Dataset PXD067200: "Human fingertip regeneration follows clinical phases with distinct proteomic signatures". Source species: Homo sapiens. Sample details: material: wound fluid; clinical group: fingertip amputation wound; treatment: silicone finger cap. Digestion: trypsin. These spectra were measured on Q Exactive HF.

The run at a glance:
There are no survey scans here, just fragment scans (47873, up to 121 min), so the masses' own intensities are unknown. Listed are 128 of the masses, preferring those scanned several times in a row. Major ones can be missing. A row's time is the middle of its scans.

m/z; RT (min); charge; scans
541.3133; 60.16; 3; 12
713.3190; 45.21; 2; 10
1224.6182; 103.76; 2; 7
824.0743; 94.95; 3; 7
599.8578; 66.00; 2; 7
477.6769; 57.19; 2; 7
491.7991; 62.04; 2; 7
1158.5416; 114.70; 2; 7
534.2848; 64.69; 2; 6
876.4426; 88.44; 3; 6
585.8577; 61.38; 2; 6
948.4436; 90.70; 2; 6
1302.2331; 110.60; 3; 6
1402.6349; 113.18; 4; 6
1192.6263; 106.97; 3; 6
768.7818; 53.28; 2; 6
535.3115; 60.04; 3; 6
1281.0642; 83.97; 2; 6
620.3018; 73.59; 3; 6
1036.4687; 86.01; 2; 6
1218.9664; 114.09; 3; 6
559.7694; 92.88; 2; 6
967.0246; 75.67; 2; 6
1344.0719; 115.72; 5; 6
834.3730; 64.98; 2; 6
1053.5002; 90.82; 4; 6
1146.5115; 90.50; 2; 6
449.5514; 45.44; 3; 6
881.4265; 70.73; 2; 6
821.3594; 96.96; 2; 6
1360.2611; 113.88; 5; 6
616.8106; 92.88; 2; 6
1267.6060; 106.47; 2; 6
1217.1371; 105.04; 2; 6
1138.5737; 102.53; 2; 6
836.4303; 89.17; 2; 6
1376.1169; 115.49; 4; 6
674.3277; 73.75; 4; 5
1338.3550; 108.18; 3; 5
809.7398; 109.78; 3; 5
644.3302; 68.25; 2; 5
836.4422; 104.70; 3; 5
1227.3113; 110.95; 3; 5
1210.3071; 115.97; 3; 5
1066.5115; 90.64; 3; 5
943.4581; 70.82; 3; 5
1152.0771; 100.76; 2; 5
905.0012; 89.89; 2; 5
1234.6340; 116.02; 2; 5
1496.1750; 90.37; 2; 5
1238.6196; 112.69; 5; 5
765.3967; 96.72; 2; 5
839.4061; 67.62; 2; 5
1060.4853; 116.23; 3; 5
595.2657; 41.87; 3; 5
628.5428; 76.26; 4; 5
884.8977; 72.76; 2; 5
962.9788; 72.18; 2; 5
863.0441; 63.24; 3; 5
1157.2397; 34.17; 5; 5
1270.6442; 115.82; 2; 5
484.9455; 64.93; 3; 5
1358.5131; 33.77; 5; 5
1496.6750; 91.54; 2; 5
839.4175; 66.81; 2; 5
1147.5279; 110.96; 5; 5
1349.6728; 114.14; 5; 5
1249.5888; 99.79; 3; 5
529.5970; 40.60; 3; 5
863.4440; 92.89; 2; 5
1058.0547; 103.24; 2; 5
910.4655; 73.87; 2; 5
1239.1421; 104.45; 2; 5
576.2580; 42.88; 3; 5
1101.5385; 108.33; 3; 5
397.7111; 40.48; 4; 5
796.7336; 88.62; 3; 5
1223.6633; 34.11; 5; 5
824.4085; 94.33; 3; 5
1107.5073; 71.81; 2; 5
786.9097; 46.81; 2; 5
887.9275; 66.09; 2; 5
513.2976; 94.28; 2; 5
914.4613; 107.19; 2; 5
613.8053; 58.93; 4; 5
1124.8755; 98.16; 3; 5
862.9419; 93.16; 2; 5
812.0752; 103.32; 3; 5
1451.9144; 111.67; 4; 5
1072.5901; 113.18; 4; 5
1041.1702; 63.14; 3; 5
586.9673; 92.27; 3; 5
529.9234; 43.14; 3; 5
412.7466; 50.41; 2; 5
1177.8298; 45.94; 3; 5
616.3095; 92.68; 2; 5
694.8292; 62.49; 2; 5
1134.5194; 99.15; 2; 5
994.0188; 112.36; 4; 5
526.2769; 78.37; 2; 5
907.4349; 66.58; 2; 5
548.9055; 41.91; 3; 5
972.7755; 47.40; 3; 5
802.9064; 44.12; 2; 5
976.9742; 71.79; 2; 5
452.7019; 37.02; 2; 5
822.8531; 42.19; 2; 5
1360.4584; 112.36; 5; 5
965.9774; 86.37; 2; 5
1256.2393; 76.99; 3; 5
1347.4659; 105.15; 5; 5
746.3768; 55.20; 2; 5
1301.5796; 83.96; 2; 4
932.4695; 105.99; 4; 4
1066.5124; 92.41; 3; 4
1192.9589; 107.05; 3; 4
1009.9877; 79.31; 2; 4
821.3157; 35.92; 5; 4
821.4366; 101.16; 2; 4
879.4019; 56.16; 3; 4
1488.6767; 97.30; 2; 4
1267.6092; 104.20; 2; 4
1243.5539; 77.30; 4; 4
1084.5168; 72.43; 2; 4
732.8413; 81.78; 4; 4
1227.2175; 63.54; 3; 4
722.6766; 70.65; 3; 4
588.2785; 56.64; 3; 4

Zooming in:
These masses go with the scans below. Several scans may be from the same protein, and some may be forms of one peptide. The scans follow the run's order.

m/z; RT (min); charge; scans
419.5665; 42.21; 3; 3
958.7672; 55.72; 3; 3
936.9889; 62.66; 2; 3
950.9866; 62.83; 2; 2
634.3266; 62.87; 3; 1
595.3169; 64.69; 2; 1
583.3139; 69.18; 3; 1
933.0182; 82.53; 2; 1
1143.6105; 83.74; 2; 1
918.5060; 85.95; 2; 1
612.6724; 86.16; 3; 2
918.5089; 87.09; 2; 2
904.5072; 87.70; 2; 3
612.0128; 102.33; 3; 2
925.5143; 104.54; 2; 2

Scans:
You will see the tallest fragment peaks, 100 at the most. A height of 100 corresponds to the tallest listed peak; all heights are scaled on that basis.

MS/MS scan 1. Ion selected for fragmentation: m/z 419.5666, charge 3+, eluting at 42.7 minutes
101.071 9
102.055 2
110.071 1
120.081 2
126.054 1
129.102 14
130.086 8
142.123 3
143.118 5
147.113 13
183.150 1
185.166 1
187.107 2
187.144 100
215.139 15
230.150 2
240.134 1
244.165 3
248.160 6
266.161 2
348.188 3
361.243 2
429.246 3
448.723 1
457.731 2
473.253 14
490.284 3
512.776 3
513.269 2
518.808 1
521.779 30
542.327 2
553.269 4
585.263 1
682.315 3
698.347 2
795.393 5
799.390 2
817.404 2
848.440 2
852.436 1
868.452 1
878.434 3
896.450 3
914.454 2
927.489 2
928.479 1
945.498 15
Ion assignments:
mz,ion
147.113,y1 +K
248.160,y2 +T
361.243,y3 +L
490.284,y4 +E
848.440,y7 +SRD
945.498,y8 +P
473.253,y8^2+
521.779,y9^2+ +P
348.188,y9^3+
215.139,b2 +TL
896.450,b8
448.723,b8^2+
129.102,y1-H2O
130.086,y1-NH3
230.150,y2-H2O
927.489,y8-H2O
928.479,y8-NH3
512.776,y9-H2O^2+
513.269,y9-NH3^2+
878.434,b8-H2O
187.144,a2
868.452,a8
553.269,int. PPSRD
585.263,int. PSRDE
682.315,int. PPSRDE
698.347,int. PSRDEL
102.055,imm(E)
Candidate: TLPPSRDELTK
Assignment confidence: firm, 99%
Protein: Immunoglobulin gamma-1 heavy chain (P0DOX5) (or a close relative)

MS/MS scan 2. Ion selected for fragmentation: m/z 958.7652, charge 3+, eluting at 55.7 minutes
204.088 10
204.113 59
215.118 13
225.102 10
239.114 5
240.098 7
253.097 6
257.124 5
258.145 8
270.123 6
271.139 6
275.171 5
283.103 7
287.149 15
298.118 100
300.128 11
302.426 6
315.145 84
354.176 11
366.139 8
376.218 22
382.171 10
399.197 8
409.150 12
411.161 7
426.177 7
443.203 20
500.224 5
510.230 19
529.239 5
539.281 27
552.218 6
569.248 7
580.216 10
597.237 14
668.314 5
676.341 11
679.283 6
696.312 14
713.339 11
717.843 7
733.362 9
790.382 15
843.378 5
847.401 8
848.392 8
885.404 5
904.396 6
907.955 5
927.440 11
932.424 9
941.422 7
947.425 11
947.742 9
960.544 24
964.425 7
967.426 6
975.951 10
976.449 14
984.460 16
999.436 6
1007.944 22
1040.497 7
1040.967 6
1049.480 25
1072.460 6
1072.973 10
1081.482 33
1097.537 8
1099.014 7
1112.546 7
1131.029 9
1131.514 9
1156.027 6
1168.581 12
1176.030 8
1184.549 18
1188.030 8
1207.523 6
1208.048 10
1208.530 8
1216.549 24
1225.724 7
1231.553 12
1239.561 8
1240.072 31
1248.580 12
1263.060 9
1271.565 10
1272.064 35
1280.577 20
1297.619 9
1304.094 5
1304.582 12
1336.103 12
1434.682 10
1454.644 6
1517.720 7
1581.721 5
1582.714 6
Ion assignments:
mz,ion
275.171,y2 +QK
376.218,y3 +T
539.281,y4 +Y
676.341,y5 +H
790.382,y6 +N
984.460,y7 +H(+57.02)
1097.537,y8 +L
1168.581,y9 +A
1297.619,y10 +E
1434.682,y11 +H
717.843,y11^2+
1581.721,y12 +M(+15.99)
964.425,y15^2+ +C(+57.02)SV
1007.944,y16^2+ +S
1081.482,y17^2+ +F
1188.030,y19^2+ +NV
1216.549,y20^2+ +G
1280.577,y21^2+ +Q
315.145,b2 +WQ
443.203,b3 +Q
500.224,b4 +G
713.339,b6 +NV
947.425,b8 +FS
258.145,y2-NH3
967.426,y7-NH3
1517.720,y12-CH4SO
932.424,y15-CH4SO^2+
975.951,y16-CH4SO^2+
999.436,y16-NH3^2+
1049.480,y17-CH4SO^2+
1072.460,y17-H2O^2+
1072.973,y17-NH3^2+
1156.027,y19-CH4SO^2+
1184.549,y20-CH4SO^2+
1207.523,y20-H2O^2+
1248.580,y21-CH4SO^2+
1271.565,y21-H2O^2+
1272.064,y21-NH3^2+
1336.103,y22-NH3^2+
298.118,b2-NH3
426.177,b3-NH3
597.237,b5-NH3
696.312,b6-NH3
843.378,b7-NH3
287.149,a2
257.124,int. QQ
271.139,int. GNV
300.128,int. QGN
399.197,int. QGNV
976.449,y16-CH4SO^2+ isotope
1582.714,y12 isotope
Candidate: WQQGNVFSC(+57.02)SVM(+15.99)HEALH(+57.02)NHYTQK
Assignment confidence: tentative, 55%
Competing matches: WQQGNVFSC(+57.02)SVM(+15.99)HEALHNH(+57.02)YTQK (speculative, 20%); anything else (speculative, 25%)
These differ only in where the modification sits.
Protein: Immunoglobulin gamma-1 heavy chain (P0DOX5) (or a close relative), if the peptide is right

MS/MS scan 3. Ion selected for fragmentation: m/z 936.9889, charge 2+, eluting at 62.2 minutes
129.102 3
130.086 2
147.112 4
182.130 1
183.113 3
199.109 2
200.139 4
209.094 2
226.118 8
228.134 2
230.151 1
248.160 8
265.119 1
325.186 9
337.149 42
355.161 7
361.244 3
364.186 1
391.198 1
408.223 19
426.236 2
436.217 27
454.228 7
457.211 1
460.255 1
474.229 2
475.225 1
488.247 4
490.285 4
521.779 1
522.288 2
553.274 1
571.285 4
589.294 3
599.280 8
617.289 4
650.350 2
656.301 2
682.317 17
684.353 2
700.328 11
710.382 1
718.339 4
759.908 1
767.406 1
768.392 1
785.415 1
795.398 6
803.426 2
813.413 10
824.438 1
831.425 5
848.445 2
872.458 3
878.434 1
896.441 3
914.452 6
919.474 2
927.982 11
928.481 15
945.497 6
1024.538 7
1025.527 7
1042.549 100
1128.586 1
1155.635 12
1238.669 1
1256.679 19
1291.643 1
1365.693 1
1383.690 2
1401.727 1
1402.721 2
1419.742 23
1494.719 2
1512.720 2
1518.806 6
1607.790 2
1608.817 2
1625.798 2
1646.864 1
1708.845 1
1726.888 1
Against scan 1, this peptide measures about 616.29 Da heavier. Recurring here: scan 1's y1, y2, y3, y4, y7, y8 and y9^2+. Moved by the same mass: scan 1's b2 to 831.425 (b7 here), b8 to 1512.720 (b13 here).
Ion assignments:
mz,ion
147.112,y1 +K
248.160,y2 +T
361.244,y3 +L
490.285,y4 +E
848.445,y7 +SRD
945.497,y8 +P
1042.549,y9 +P
521.779,y9^2+
1155.635,y10 +L
1256.679,y11 +T
1419.742,y12 +Y
710.382,y12^2+
1518.806,y13 +V
759.908,y13^2+
1646.864,y14 +Q
872.458,y15^2+ +P
355.161,b3 +EPQ
454.228,b4 +V
617.289,b5 +Y
718.339,b6 +T
831.425,b7 +L
928.481,b8 +P
1025.527,b9 +P
1383.690,b12 +SRD
1512.720,b13 +E
1625.798,b14 +L
813.413,b14^2+
129.102,y1-H2O
130.086,y1-NH3
230.151,y2-H2O
1024.538,y9-H2O
1238.669,y11-H2O
1401.727,y12-H2O
1402.721,y12-NH3
209.094,b2-H2O
337.149,b3-H2O
436.217,b4-H2O
599.280,b5-H2O
700.328,b6-H2O
1494.719,b13-H2O
1607.790,b14-H2O
1708.845,b15-H2O
199.109,a2
426.236,a4
589.294,a5
803.426,a7
927.982,parent-H2O^2+
200.139,int. QV-CO
226.118,int. PQ
228.134,int. QV
265.119,int. YT
325.186,int. PQV
364.186,int. VYT
391.198,int. QVY
488.247,int. PQVY
553.274,int. PPSRD
682.317,int. PPSRDE
Candidate: EPQVYTLPPSRDELTK
Assignment confidence: firm, 99%
Protein: Immunoglobulin gamma-1 heavy chain (P0DOX5) (or a close relative)

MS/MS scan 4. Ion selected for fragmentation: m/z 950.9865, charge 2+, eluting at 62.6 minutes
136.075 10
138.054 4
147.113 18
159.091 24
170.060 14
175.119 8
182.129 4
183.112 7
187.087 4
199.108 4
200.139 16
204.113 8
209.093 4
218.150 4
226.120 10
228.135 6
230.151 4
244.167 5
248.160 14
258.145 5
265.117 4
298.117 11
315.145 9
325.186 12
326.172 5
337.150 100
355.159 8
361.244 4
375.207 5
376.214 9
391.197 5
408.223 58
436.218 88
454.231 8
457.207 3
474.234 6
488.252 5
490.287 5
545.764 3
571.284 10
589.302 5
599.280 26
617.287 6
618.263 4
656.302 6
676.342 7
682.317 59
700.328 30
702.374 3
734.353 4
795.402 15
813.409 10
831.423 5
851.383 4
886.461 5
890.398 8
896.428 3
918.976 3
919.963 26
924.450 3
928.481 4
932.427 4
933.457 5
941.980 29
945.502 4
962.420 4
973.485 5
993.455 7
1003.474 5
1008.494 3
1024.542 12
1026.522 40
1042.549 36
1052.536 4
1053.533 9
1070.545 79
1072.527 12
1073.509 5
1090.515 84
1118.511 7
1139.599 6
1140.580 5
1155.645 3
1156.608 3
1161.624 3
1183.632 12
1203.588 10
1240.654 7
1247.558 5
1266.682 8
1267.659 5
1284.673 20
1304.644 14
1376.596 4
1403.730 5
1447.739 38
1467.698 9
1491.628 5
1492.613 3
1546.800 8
Against scan 3, this peptide measures about 28.00 Da heavier. Recurring here: that scan's b4, b5, b7, b8, y1, y2, y3 and y4. Moved by the same mass: scan 3's y8 to 973.485, y9 to 1070.545, y10 to 1183.632, y11 to 1284.673, y12 to 1447.739.
Ion assignments:
mz,ion
147.113,y1 +K
248.160,y2 +T
361.244,y3 +L
490.287,y4 +E
973.485,y8
1070.545,y9 +P
1183.632,y10 +L
1284.673,y11 +T
1447.739,y12 +Y
1546.800,y13 +V
886.461,y15^2+ +PQ
355.159,b3 +EPQ
454.231,b4 +V
617.287,b5 +Y
831.423,b7 +TL
928.481,b8 +P
230.151,y2-H2O
1052.536,y9-H2O
1053.533,y9-NH3
1266.682,y11-H2O
1267.659,y11-NH3
209.093,b2-H2O
337.150,b3-H2O
436.218,b4-H2O
599.280,b5-H2O
700.328,b6-H2O
813.409,b7-H2O
1008.494,b9-NH3
199.108,a2
941.980,parent-H2O^2+
200.139,int. QV-CO
226.120,int. PQ
228.135,int. QV
265.117,int. YT
325.186,int. PQV
391.197,int. QVY
488.252,int. PQVY
136.075,imm(Y)
Candidate: EPQVYTLPPS(+27.99)RDELTK
Assignment confidence: good, 85%
Competing matches: anything else (speculative, 15%)
Protein: Immunoglobulin gamma-1 heavy chain (P0DOX5) (or a close relative)

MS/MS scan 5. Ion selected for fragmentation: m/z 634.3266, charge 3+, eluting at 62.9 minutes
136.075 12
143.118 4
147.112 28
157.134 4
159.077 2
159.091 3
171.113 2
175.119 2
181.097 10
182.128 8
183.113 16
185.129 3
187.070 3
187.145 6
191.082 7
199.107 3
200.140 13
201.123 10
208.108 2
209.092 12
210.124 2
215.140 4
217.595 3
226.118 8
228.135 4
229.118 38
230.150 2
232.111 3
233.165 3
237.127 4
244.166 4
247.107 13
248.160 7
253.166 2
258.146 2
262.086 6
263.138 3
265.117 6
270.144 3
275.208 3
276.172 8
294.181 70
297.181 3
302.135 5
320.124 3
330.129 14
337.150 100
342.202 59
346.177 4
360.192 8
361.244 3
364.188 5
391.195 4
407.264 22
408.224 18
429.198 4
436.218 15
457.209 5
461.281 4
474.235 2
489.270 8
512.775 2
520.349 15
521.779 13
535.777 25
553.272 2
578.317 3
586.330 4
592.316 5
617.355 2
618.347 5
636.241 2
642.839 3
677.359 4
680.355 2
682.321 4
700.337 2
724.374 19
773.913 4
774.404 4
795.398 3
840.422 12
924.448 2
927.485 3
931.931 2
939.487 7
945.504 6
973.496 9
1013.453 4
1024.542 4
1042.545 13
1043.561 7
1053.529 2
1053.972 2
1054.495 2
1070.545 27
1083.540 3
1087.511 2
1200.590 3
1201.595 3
Ion assignments:
mz,ion
147.112,y1 +K
248.160,y2 +T
361.244,y3 +L
973.496,y8
1070.545,y9 +P
535.777,y9^2+
592.316,y10^2+ +L
642.839,y11^2+ +T
724.374,y12^2+ +Y
773.913,y13^2+ +V
230.150,y2-H2O
209.092,b2-H2O
337.150,b3-H2O
436.218,b4-H2O
199.107,a2
346.177,int. VYT-H2O
364.188,int. VYT
391.195,int. QVY
136.075,imm(Y)
Candidate: EPQVYTLPPS(+27.99)RDELTK
Assignment confidence: tentative, 50%
Competing matches: EPQVYT(+27.99)LPPSRDELTK (speculative, 30%); anything else (speculative, 20%)
These differ only in where the modification sits.
Protein: Immunoglobulin gamma-1 heavy chain (P0DOX5) (or a close relative), if the peptide is right

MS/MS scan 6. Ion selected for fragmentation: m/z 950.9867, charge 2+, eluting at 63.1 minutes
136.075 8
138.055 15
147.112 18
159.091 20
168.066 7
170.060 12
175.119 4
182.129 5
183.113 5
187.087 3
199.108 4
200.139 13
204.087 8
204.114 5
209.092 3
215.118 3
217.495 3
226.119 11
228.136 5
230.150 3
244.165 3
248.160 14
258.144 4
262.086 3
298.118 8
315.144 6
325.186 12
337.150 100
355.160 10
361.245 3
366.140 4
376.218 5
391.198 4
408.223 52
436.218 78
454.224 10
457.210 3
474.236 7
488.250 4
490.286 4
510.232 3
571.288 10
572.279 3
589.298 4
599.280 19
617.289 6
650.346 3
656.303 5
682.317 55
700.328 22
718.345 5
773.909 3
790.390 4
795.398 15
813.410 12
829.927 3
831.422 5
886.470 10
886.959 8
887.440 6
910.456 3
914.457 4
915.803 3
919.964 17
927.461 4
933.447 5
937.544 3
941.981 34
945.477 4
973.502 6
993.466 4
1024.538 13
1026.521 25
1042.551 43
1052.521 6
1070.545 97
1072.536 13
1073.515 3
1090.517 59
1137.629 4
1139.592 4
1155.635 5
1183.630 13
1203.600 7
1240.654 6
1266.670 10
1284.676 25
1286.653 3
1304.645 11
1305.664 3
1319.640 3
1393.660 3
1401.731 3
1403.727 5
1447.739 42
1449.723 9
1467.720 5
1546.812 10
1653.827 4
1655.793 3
Same precursor as scan 4. Recurring here: that scan's y4, y8, y9, y10, y11, y12, y13 and y15^2+.
Ion assignments:
mz,ion
147.112,y1 +K
248.160,y2 +T
361.245,y3 +L
490.286,y4 +E
973.502,y8
1070.545,y9 +P
1183.630,y10 +L
1284.676,y11 +T
1447.739,y12 +Y
1546.812,y13 +V
773.909,y13^2+
886.470,y15^2+ +PQ
355.160,b3 +EPQ
454.224,b4 +V
617.289,b5 +Y
718.345,b6 +T
831.422,b7 +L
1653.827,b14
230.150,y2-H2O
1052.521,y9-H2O
1266.670,y11-H2O
209.092,b2-H2O
337.150,b3-H2O
436.218,b4-H2O
599.280,b5-H2O
700.328,b6-H2O
813.410,b7-H2O
910.456,b8-H2O
1393.660,b12-H2O
199.108,a2
589.298,a5
941.981,parent-H2O^2+
200.139,int. QV-CO
226.119,int. PQ
228.136,int. QV
325.186,int. PQV
391.198,int. QVY
488.250,int. PQVY
136.075,imm(Y)
Candidate: EPQVYTLPPS(+27.99)RDELTK
Assignment confidence: good, 85%
Competing matches: anything else (speculative, 15%)
Protein: Immunoglobulin gamma-1 heavy chain (P0DOX5) (or a close relative)

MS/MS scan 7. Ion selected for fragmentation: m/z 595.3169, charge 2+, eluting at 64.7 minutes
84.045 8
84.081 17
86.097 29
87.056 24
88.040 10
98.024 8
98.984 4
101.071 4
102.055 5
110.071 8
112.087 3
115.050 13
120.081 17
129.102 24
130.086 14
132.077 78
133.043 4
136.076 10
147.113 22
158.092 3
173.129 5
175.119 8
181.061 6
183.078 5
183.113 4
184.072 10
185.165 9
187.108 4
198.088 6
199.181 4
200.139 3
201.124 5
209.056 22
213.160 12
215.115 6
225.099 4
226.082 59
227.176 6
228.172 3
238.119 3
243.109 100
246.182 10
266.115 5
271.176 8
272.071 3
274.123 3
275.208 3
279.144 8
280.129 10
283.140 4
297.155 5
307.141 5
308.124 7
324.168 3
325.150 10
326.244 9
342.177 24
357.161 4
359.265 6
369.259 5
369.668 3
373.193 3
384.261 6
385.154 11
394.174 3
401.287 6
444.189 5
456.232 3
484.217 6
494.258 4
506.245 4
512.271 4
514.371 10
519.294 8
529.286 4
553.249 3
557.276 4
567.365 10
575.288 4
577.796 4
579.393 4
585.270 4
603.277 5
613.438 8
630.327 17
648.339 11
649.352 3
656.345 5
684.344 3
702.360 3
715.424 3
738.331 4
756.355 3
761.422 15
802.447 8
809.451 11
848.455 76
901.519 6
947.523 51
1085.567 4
Ion assignments:
mz,ion
147.113,y1 +K
246.182,y2 +V
359.265,y3 +L
519.294,y4 +C(+57.02)
648.339,y5 +T(+27.99)
761.422,y6 +L
848.455,y7 +S
947.523,y8 +V
243.109,b2 +NQ
342.177,b3 +V
129.102,y1-H2O
130.086,y1-NH3
228.172,y2-H2O
630.327,y5-H2O
529.286,y9-H2O^2+
225.099,b2-H2O
226.082,b2-NH3
324.168,b3-H2O
325.150,b3-NH3
87.056,a1
215.115,a2
173.129,int. SL-CO
183.113,int. SL-H2O
185.165,int. LV-CO
187.108,int. VS
201.124,int. SL
213.160,int. LV
274.123,int. C(+57.02)L
373.193,int. C(+57.02)LV
84.045,imm(Q-NH3)
84.081,imm(K-NH3)
86.097,imm(L/I)
101.071,imm(Q)
133.043,imm(C(cam))
Candidate: NQVSLT(+27.99)C(+57.02)LVK
Assignment confidence: good, 90%
Protein: Immunoglobulin gamma-1 heavy chain (P0DOX5) (or a close relative)

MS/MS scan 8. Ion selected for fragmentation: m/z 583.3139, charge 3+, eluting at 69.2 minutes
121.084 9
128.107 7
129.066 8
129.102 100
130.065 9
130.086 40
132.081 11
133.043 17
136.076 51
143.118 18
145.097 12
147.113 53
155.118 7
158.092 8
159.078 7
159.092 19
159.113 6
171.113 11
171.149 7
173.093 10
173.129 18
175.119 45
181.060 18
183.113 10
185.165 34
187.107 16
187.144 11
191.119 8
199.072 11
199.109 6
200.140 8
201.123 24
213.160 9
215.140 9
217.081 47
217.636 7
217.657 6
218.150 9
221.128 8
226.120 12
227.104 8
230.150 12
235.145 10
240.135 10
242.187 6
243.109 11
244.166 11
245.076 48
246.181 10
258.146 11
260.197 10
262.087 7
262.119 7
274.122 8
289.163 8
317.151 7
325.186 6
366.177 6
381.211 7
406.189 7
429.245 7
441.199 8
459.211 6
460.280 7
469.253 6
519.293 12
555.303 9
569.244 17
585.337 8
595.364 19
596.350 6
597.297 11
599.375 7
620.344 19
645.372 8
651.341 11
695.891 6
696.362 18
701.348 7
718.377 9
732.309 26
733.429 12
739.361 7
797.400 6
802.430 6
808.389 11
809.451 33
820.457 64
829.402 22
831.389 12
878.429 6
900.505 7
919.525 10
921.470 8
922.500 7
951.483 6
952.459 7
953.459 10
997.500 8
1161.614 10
Against scan 7, this peptide measures about 558.30 Da heavier. Recurring here: that scan's y1, y2 and y4.
Ion assignments:
mz,ion
147.113,y1 +K
246.181,y2 +V
519.293,y4 +C(+57.02)L
620.344,y5 +T
733.429,y6 +L
820.457,y7 +S
919.525,y8 +V
1161.614,y10 +NQ
645.372,y11^2+ +K
695.891,y12^2+ +T
245.076,b2 +DE
459.211,b4 +LT
701.348,b6 +KN
829.402,b7 +Q
129.102,y1-H2O
130.086,y1-NH3
441.199,b4-H2O
997.500,b9-H2O
217.081,a2
133.043,imm(C(cam))
Candidate: DELTKNQVSLTC(+57.02)LVK
Assignment confidence: firm, 99%
Protein: Immunoglobulin gamma-1 heavy chain (P0DOX5) (or a close relative)

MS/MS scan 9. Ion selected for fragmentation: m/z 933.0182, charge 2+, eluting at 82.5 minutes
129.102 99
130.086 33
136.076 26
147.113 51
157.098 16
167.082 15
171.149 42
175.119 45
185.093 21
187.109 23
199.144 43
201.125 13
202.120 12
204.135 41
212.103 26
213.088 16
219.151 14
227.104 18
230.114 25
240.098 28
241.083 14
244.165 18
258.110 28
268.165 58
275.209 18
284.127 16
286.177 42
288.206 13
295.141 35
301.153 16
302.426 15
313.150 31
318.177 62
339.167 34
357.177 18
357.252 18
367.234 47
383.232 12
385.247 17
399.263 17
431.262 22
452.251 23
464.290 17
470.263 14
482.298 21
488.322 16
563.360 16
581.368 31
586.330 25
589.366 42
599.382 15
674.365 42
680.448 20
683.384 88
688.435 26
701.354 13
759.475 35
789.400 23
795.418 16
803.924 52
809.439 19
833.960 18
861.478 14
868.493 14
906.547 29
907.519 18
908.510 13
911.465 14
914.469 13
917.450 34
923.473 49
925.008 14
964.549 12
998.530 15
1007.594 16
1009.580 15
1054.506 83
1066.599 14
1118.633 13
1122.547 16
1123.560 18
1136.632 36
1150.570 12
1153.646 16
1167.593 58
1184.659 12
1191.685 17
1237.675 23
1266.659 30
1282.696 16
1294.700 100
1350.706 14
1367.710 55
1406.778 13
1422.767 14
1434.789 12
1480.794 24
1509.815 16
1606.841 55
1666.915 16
Ion assignments: -
Candidate: unidentified

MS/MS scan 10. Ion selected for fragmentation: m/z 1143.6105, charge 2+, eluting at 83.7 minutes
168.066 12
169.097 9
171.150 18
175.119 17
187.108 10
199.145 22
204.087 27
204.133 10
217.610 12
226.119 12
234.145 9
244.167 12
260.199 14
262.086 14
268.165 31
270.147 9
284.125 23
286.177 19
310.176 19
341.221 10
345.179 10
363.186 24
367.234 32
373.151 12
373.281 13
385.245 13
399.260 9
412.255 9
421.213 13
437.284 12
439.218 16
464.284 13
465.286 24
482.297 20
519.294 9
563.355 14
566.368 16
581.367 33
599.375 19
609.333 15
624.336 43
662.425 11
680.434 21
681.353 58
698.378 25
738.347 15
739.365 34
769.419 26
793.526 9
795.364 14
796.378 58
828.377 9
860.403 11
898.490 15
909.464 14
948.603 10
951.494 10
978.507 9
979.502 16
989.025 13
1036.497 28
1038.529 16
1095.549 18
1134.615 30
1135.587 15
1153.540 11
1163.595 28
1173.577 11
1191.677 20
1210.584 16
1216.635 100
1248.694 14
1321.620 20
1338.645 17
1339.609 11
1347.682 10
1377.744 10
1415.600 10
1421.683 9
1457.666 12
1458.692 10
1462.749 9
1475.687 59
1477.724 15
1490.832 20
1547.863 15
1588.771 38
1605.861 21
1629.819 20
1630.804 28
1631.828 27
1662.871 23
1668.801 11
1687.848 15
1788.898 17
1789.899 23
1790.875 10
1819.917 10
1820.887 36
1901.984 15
Ion assignments: -
Candidate: no peptide assigned

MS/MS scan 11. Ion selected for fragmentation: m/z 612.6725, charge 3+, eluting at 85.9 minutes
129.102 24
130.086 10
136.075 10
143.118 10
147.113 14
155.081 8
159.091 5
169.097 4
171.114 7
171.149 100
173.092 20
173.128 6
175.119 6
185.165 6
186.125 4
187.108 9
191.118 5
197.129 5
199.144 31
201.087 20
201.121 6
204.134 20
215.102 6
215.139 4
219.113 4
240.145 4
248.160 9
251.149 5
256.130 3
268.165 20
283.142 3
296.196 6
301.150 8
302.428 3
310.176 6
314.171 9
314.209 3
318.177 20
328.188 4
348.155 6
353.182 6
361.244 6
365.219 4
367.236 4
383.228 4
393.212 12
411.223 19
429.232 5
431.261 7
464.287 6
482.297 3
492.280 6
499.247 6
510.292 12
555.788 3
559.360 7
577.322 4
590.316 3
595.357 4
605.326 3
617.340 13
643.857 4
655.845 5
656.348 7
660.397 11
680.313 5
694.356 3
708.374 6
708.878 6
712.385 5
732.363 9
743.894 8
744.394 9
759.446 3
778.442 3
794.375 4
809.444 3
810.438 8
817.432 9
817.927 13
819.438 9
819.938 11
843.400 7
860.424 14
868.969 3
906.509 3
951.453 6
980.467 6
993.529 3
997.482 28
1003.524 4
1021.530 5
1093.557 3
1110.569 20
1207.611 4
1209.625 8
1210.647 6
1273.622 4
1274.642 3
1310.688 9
Ion assignments:
mz,ion
147.113,y1 +K
204.134,y2 +G
318.177,y3 +N
431.261,y4 +L
617.340,y5 +W
732.363,y6 +D
860.424,y7 +Q
997.482,y8 +H
499.247,y8^2+
1110.569,y9 +L
555.788,y9^2+
1209.625,y10 +V
605.326,y10^2+
1310.688,y11 +T
655.845,y11^2+
712.385,y12^2+ +L
819.438,y14^2+ +S(+27.99)V
868.969,y15^2+ +V
199.144,b2 +VV
314.171,b3 +S(+27.99)
129.102,y1-H2O
130.086,y1-NH3
186.125,y2-H2O
187.108,y2-NH3
301.150,y3-NH3
843.400,y7-NH3
810.438,y14-H2O^2+
171.149,a2
173.128,int. TV-CO
197.129,int. LT-H2O
201.121,int. TV
215.102,int. VS(+27.99)
215.139,int. LT
251.149,int. LH
296.196,int. VLT-H2O
310.176,int. S(+27.99)VL-H2O
314.209,int. VLT
328.188,int. S(+27.99)VL
429.232,int. S(+27.99)VLT
159.091,imm(W)
656.348,y11^2+ isotope
819.938,y14^2+ isotope
Candidate: VVS(+27.99)VLTVLHQDWLNGK
Assignment confidence: good, 85%
Competing matches: anything else (speculative, 15%)
Protein: Immunoglobulin gamma-1 heavy chain (P0DOX5) (or a close relative)

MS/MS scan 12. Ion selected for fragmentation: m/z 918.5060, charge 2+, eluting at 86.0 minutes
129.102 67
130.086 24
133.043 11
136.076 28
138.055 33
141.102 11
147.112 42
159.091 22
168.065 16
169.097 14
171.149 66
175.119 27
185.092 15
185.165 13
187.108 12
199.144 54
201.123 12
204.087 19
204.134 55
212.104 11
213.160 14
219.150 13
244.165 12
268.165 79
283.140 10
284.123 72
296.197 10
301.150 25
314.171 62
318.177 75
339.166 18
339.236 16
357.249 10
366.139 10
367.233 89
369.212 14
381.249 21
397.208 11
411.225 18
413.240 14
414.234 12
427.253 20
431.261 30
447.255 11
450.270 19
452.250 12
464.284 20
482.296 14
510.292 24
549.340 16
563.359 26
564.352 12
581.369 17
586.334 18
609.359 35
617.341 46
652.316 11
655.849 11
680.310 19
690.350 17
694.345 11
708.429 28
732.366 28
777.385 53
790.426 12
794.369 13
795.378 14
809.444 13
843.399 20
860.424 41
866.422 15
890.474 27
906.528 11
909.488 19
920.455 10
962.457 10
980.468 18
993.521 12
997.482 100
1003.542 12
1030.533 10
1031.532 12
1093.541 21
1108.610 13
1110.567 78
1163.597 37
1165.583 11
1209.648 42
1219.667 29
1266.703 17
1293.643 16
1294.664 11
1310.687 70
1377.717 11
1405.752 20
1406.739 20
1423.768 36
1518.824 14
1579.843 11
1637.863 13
Same neutral mass as scan 11, at another charge and at about the same time. Recurring here: that scan's y5, y6, y7, y8, y9, y10, y11 and y11^2+.
Ion assignments:
mz,ion
147.112,y1 +K
204.134,y2 +G
318.177,y3 +N
431.261,y4 +L
617.341,y5 +W
732.366,y6 +D
860.424,y7 +Q
997.482,y8 +H
1110.567,y9 +L
1209.648,y10 +V
1310.687,y11 +T
655.849,y11^2+
1423.768,y12 +L
1637.863,y14 +S(+27.99)V
199.144,b2 +VV
314.171,b3 +S(+27.99)
413.240,b4 +V
1219.667,b11
1405.752,b12 +W
1518.824,b13 +L
129.102,y1-H2O
130.086,y1-NH3
187.108,y2-NH3
301.150,y3-NH3
414.234,y4-NH3
843.399,y7-NH3
1093.541,y9-NH3
1406.739,y12-NH3
609.359,b6-H2O
708.429,b7-H2O
171.149,a2
185.165,int. VL-CO
201.123,int. TV
213.160,int. VL
427.253,int. VS(+27.99)VL
159.091,imm(W)
Candidate: VVS(+27.99)VLTVLHQDWLNGK
Assignment confidence: good, 90%
Protein: Immunoglobulin gamma-1 heavy chain (P0DOX5) (or a close relative)

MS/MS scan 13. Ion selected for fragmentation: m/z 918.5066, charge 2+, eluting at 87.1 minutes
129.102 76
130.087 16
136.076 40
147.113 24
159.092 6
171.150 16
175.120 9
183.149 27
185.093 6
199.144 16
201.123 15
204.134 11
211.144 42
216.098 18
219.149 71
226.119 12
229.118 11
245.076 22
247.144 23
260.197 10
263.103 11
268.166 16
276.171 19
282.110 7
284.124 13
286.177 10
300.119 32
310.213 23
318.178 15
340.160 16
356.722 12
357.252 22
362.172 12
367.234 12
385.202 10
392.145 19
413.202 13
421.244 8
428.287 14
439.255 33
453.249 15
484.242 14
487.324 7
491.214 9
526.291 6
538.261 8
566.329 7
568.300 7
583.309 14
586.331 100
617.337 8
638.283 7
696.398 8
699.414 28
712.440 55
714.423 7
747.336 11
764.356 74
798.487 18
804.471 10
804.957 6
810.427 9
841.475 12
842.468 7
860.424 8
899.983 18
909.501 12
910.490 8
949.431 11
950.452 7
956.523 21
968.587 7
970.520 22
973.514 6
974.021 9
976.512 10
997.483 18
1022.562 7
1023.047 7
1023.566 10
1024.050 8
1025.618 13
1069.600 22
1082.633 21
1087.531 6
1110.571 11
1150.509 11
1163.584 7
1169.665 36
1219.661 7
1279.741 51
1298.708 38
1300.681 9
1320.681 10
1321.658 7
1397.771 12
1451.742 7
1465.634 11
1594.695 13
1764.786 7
Ion assignments:
mz,ion
147.113,y1 +K
204.134,y2 +G
318.178,y3 +N
617.337,y5 +WL
860.424,y7 +QD
997.483,y8 +H
1110.571,y9 +L
1451.742,y12 +LT(+27.99)V
199.144,b2 +VV
286.177,b3 +S
1219.661,b11
129.102,y1-H2O
130.087,y1-NH3
1320.681,y11-H2O
1321.658,y11-NH3
810.427,y14-H2O^2+
268.166,b3-H2O
367.234,b4-H2O
171.150,a2
909.501,parent-H2O^2+
159.092,imm(W)
Candidate: VVSVLT(+27.99)VLHQDWLNGK
Assignment confidence: tentative, 40%
Competing matches: anything else (tentative, 60%)
Protein: Immunoglobulin gamma-1 heavy chain (P0DOX5) (or a close relative), if the peptide is right

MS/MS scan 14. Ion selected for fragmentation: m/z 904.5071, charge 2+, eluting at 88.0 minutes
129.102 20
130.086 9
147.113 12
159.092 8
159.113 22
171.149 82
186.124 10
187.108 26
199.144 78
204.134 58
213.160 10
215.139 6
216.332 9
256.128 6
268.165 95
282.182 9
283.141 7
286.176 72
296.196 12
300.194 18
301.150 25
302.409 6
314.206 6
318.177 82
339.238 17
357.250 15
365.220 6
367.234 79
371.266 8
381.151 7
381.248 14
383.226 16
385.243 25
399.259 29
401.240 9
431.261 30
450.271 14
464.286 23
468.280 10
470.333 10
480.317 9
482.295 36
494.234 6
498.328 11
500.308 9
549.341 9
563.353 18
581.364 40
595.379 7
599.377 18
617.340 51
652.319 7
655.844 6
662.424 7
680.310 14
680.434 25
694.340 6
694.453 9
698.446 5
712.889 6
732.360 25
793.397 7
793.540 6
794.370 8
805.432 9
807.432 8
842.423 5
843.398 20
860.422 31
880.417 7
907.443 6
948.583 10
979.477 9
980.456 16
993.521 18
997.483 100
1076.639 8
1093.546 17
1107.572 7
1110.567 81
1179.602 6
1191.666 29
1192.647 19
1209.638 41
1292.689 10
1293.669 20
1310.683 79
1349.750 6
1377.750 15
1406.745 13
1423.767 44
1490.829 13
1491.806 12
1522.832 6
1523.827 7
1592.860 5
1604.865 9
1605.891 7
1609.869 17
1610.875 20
Compared with scan 11, this peptide measures about 28.00 Da lighter. Recurring here: that scan's y5, y6, y7, y8, y9, y10, y11 and y11^2+. Moved by the same mass, divided by the ion's charge: scan 11's b3 to 286.176, y14^2+ to 805.432.
Ion assignments:
mz,ion
147.113,y1 +K
204.134,y2 +G
318.177,y3 +N
431.261,y4 +L
617.340,y5 +W
732.360,y6 +D
860.422,y7 +Q
997.483,y8 +H
1110.567,y9 +L
1209.638,y10 +V
1310.683,y11 +T
655.844,y11^2+
1423.767,y12 +L
1522.832,y13 +V
1609.869,y14 +S
805.432,y14^2+
199.144,b2 +VV
286.176,b3 +S
385.243,b4 +V
498.328,b5 +L
599.377,b6 +T
698.446,b7 +V
948.583,b9 +LH
1076.639,b10 +Q
1191.666,b11 +D
1377.750,b12 +W
1490.829,b13 +L
1604.865,b14 +N
129.102,y1-H2O
130.086,y1-NH3
186.124,y2-H2O
187.108,y2-NH3
301.150,y3-NH3
842.423,y7-H2O
843.398,y7-NH3
979.477,y8-H2O
980.456,y8-NH3
1093.546,y9-NH3
1292.689,y11-H2O
1293.669,y11-NH3
1406.745,y12-NH3
1592.860,y14-NH3
268.165,b3-H2O
367.234,b4-H2O
480.317,b5-H2O
581.364,b6-H2O
680.434,b7-H2O
171.149,a2
357.250,a4
470.333,a5
1349.750,a12
213.160,int. VL
215.139,int. LT
296.196,int. VLT-H2O
314.206,int. VLT
381.151,int. HQD
399.259,int. VSVL
401.240,int. SVLT
494.234,int. LHQD
159.092,imm(W)
1523.827,y13 isotope
1610.875,y14 isotope
Candidate: VVSVLTVLHQDWLNGK
Assignment confidence: firm, 99%
Protein: Immunoglobulin gamma-1 heavy chain (P0DOX5) (or a close relative)

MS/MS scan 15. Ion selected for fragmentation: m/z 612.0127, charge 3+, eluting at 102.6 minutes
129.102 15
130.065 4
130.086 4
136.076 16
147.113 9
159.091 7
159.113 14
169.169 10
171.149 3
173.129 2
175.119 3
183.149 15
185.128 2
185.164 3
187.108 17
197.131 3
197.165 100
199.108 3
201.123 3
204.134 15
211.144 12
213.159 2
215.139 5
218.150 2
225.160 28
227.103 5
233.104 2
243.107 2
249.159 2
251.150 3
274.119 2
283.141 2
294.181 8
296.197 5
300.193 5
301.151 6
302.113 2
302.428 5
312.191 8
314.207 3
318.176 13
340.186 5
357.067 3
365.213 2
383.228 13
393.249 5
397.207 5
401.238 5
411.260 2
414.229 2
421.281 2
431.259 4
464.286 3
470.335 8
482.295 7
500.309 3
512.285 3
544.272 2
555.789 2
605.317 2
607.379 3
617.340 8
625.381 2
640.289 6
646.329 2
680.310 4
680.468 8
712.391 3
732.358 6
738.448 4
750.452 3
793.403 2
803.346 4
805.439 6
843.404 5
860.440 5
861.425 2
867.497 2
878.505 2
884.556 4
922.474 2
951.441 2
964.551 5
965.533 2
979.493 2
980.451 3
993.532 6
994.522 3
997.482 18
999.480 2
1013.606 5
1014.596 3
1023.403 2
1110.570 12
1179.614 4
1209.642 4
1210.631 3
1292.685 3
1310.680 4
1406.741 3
Against scan 14, the neutral mass is about 26.02 Da heavier. Shared peaks include that scan's y4, y5, y6, y8, y9, y10, y11 and y14^2+. Shifted by that mass: that scan's b2 to 225.160, b3 to 312.191, b4 to 411.260.
Ion assignments:
mz,ion
147.113,y1 +K
204.134,y2 +G
318.176,y3 +N
431.259,y4 +L
617.340,y5 +W
732.358,y6 +D
997.482,y8 +HQ
1110.570,y9 +L
555.789,y9^2+
1209.642,y10 +V
605.317,y10^2+
1310.680,y11 +T
712.391,y12^2+ +L
805.439,y14^2+ +SV
225.160,b2 +(+26.02)-VV
312.191,b3 +S
411.260,b4 +V
129.102,y1-H2O
130.086,y1-NH3
187.108,y2-NH3
301.151,y3-NH3
414.229,y4-NH3
843.404,y7-NH3
980.451,y8-NH3
1292.685,y11-H2O
1406.741,y12-NH3
294.181,b3-H2O
393.249,b4-H2O
607.379,b6-H2O
197.165,a2
173.129,int. TV-CO
185.164,int. VL-CO
201.123,int. TV
213.159,int. VL
215.139,int. LT
251.150,int. LH
274.119,int. DW-CO
296.197,int. VLT-H2O
300.193,int. SVL
302.113,int. DW
314.207,int. VLT
401.238,int. SVLT
159.091,imm(W)
Candidate: (+26.02)-VVSVLTVLHQDWLNGK
Assignment confidence: fair, 80%
Competing matches: anything else (speculative, 20%)
Protein: Immunoglobulin gamma-1 heavy chain (P0DOX5) (or a close relative), if the peptide is right

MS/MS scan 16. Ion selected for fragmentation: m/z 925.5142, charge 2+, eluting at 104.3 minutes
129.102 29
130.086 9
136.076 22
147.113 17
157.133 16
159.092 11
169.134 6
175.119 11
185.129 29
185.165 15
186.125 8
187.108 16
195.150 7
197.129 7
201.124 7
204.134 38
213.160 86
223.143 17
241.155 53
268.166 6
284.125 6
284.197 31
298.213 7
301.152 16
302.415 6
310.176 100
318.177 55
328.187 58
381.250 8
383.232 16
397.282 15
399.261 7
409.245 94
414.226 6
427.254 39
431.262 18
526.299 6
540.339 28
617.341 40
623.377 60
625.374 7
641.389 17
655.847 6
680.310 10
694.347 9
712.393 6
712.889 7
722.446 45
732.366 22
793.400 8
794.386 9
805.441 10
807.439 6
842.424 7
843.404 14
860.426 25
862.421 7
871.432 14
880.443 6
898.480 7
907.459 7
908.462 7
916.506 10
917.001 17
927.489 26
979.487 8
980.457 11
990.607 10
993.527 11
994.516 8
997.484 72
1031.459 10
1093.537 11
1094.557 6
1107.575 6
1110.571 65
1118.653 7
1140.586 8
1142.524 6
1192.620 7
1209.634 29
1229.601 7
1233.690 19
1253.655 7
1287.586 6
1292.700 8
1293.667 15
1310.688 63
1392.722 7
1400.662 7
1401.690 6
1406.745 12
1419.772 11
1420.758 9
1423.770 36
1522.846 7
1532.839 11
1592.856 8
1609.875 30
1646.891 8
Compared with scan 14, this peptide measures about 42.01 Da heavier. Recurring here: scan 14's y9, y10, y11, y11^2+, y12, y13, y14 and y14^2+. Moved by the same mass: that scan's b2 to 241.155, b3 to 328.187, b4 to 427.254, b5 to 540.339, b6 to 641.389.
Ion assignments:
mz,ion
147.113,y1 +K
204.134,y2 +G
318.177,y3 +N
431.262,y4 +L
617.341,y5 +W
732.366,y6 +D
860.426,y7 +Q
997.484,y8 +H
1110.571,y9 +L
1209.634,y10 +V
1310.688,y11 +T
655.847,y11^2+
1423.770,y12 +L
712.393,y12^2+
1522.846,y13 +V
1609.875,y14 +S
805.441,y14^2+
241.155,b2 +(+42.01)-VV
328.187,b3 +S
427.254,b4 +V
540.339,b5 +L
641.389,b6 +T
990.607,b9 +VLH
1118.653,b10 +Q
1233.690,b11 +D
1419.772,b12 +W
1532.839,b13 +L
1646.891,b14 +N
129.102,y1-H2O
130.086,y1-NH3
186.125,y2-H2O
187.108,y2-NH3
301.152,y3-NH3
842.424,y7-H2O
843.404,y7-NH3
980.457,y8-NH3
1093.537,y9-NH3
1192.620,y10-NH3
1293.667,y11-NH3
1406.745,y12-NH3
1592.856,y14-NH3
223.143,b2-H2O
310.176,b3-H2O
409.245,b4-H2O
623.377,b6-H2O
722.446,b7-H2O
213.160,a2
399.261,a4
916.506,parent-H2O^2+
917.001,parent-NH3^2+
201.124,int. TV
159.092,imm(W)
712.889,y12^2+ isotope
Candidate: (+42.01)-VVSVLTVLHQDWLNGK
Assignment confidence: good, 85%
Competing matches: anything else (speculative, 15%)
Protein: Immunoglobulin gamma-1 heavy chain (P0DOX5) (or a close relative)

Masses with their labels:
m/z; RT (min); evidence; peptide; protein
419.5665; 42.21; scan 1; TLPPSRDELTK; Immunoglobulin gamma-1 heavy chain (P0DOX5) (or a close relative)
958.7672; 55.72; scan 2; WQQGNVFSC(+57.02)SVM(+15.99)HEALH(+57.02)NHYTQK (uncertain); Immunoglobulin gamma-1 heavy chain (P0DOX5) (or a close relative), if the peptide is right
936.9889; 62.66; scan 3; EPQVYTLPPSRDELTK; Immunoglobulin gamma-1 heavy chain (P0DOX5) (or a close relative)
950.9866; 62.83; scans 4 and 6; EPQVYTLPPS(+27.99)RDELTK; Immunoglobulin gamma-1 heavy chain (P0DOX5) (or a close relative)
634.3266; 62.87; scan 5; EPQVYTLPPS(+27.99)RDELTK (only a guess); Immunoglobulin gamma-1 heavy chain (P0DOX5) (or a close relative), if the peptide is right
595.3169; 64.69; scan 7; NQVSLT(+27.99)C(+57.02)LVK; Immunoglobulin gamma-1 heavy chain (P0DOX5) (or a close relative)
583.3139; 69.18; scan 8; DELTKNQVSLTC(+57.02)LVK; Immunoglobulin gamma-1 heavy chain (P0DOX5) (or a close relative)
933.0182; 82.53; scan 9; unknown; -
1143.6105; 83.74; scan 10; unknown; -
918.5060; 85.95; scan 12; VVS(+27.99)VLTVLHQDWLNGK; Immunoglobulin gamma-1 heavy chain (P0DOX5) (or a close relative)
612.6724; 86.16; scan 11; VVS(+27.99)VLTVLHQDWLNGK; Immunoglobulin gamma-1 heavy chain (P0DOX5) (or a close relative)
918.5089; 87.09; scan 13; VVSVLT(+27.99)VLHQDWLNGK (only a guess); Immunoglobulin gamma-1 heavy chain (P0DOX5) (or a close relative), if the peptide is right
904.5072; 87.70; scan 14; VVSVLTVLHQDWLNGK; Immunoglobulin gamma-1 heavy chain (P0DOX5) (or a close relative)
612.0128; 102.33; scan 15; (+26.02)-VVSVLTVLHQDWLNGK (uncertain); Immunoglobulin gamma-1 heavy chain (P0DOX5) (or a close relative), if the peptide is right
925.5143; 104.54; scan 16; (+42.01)-VVSVLTVLHQDWLNGK; Immunoglobulin gamma-1 heavy chain (P0DOX5) (or a close relative)

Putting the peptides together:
- Scans 1, 3, 4, 6, 7, 8, 11, 12, 14 and 16: 5 peptides of Immunoglobulin gamma-1 heavy chain (P0DOX5). These scans cover residues 304-319 and 347-372 of its 449 residues. Each could also come from a close relative. Scans 2, 5, 13 and 15 may belong here too.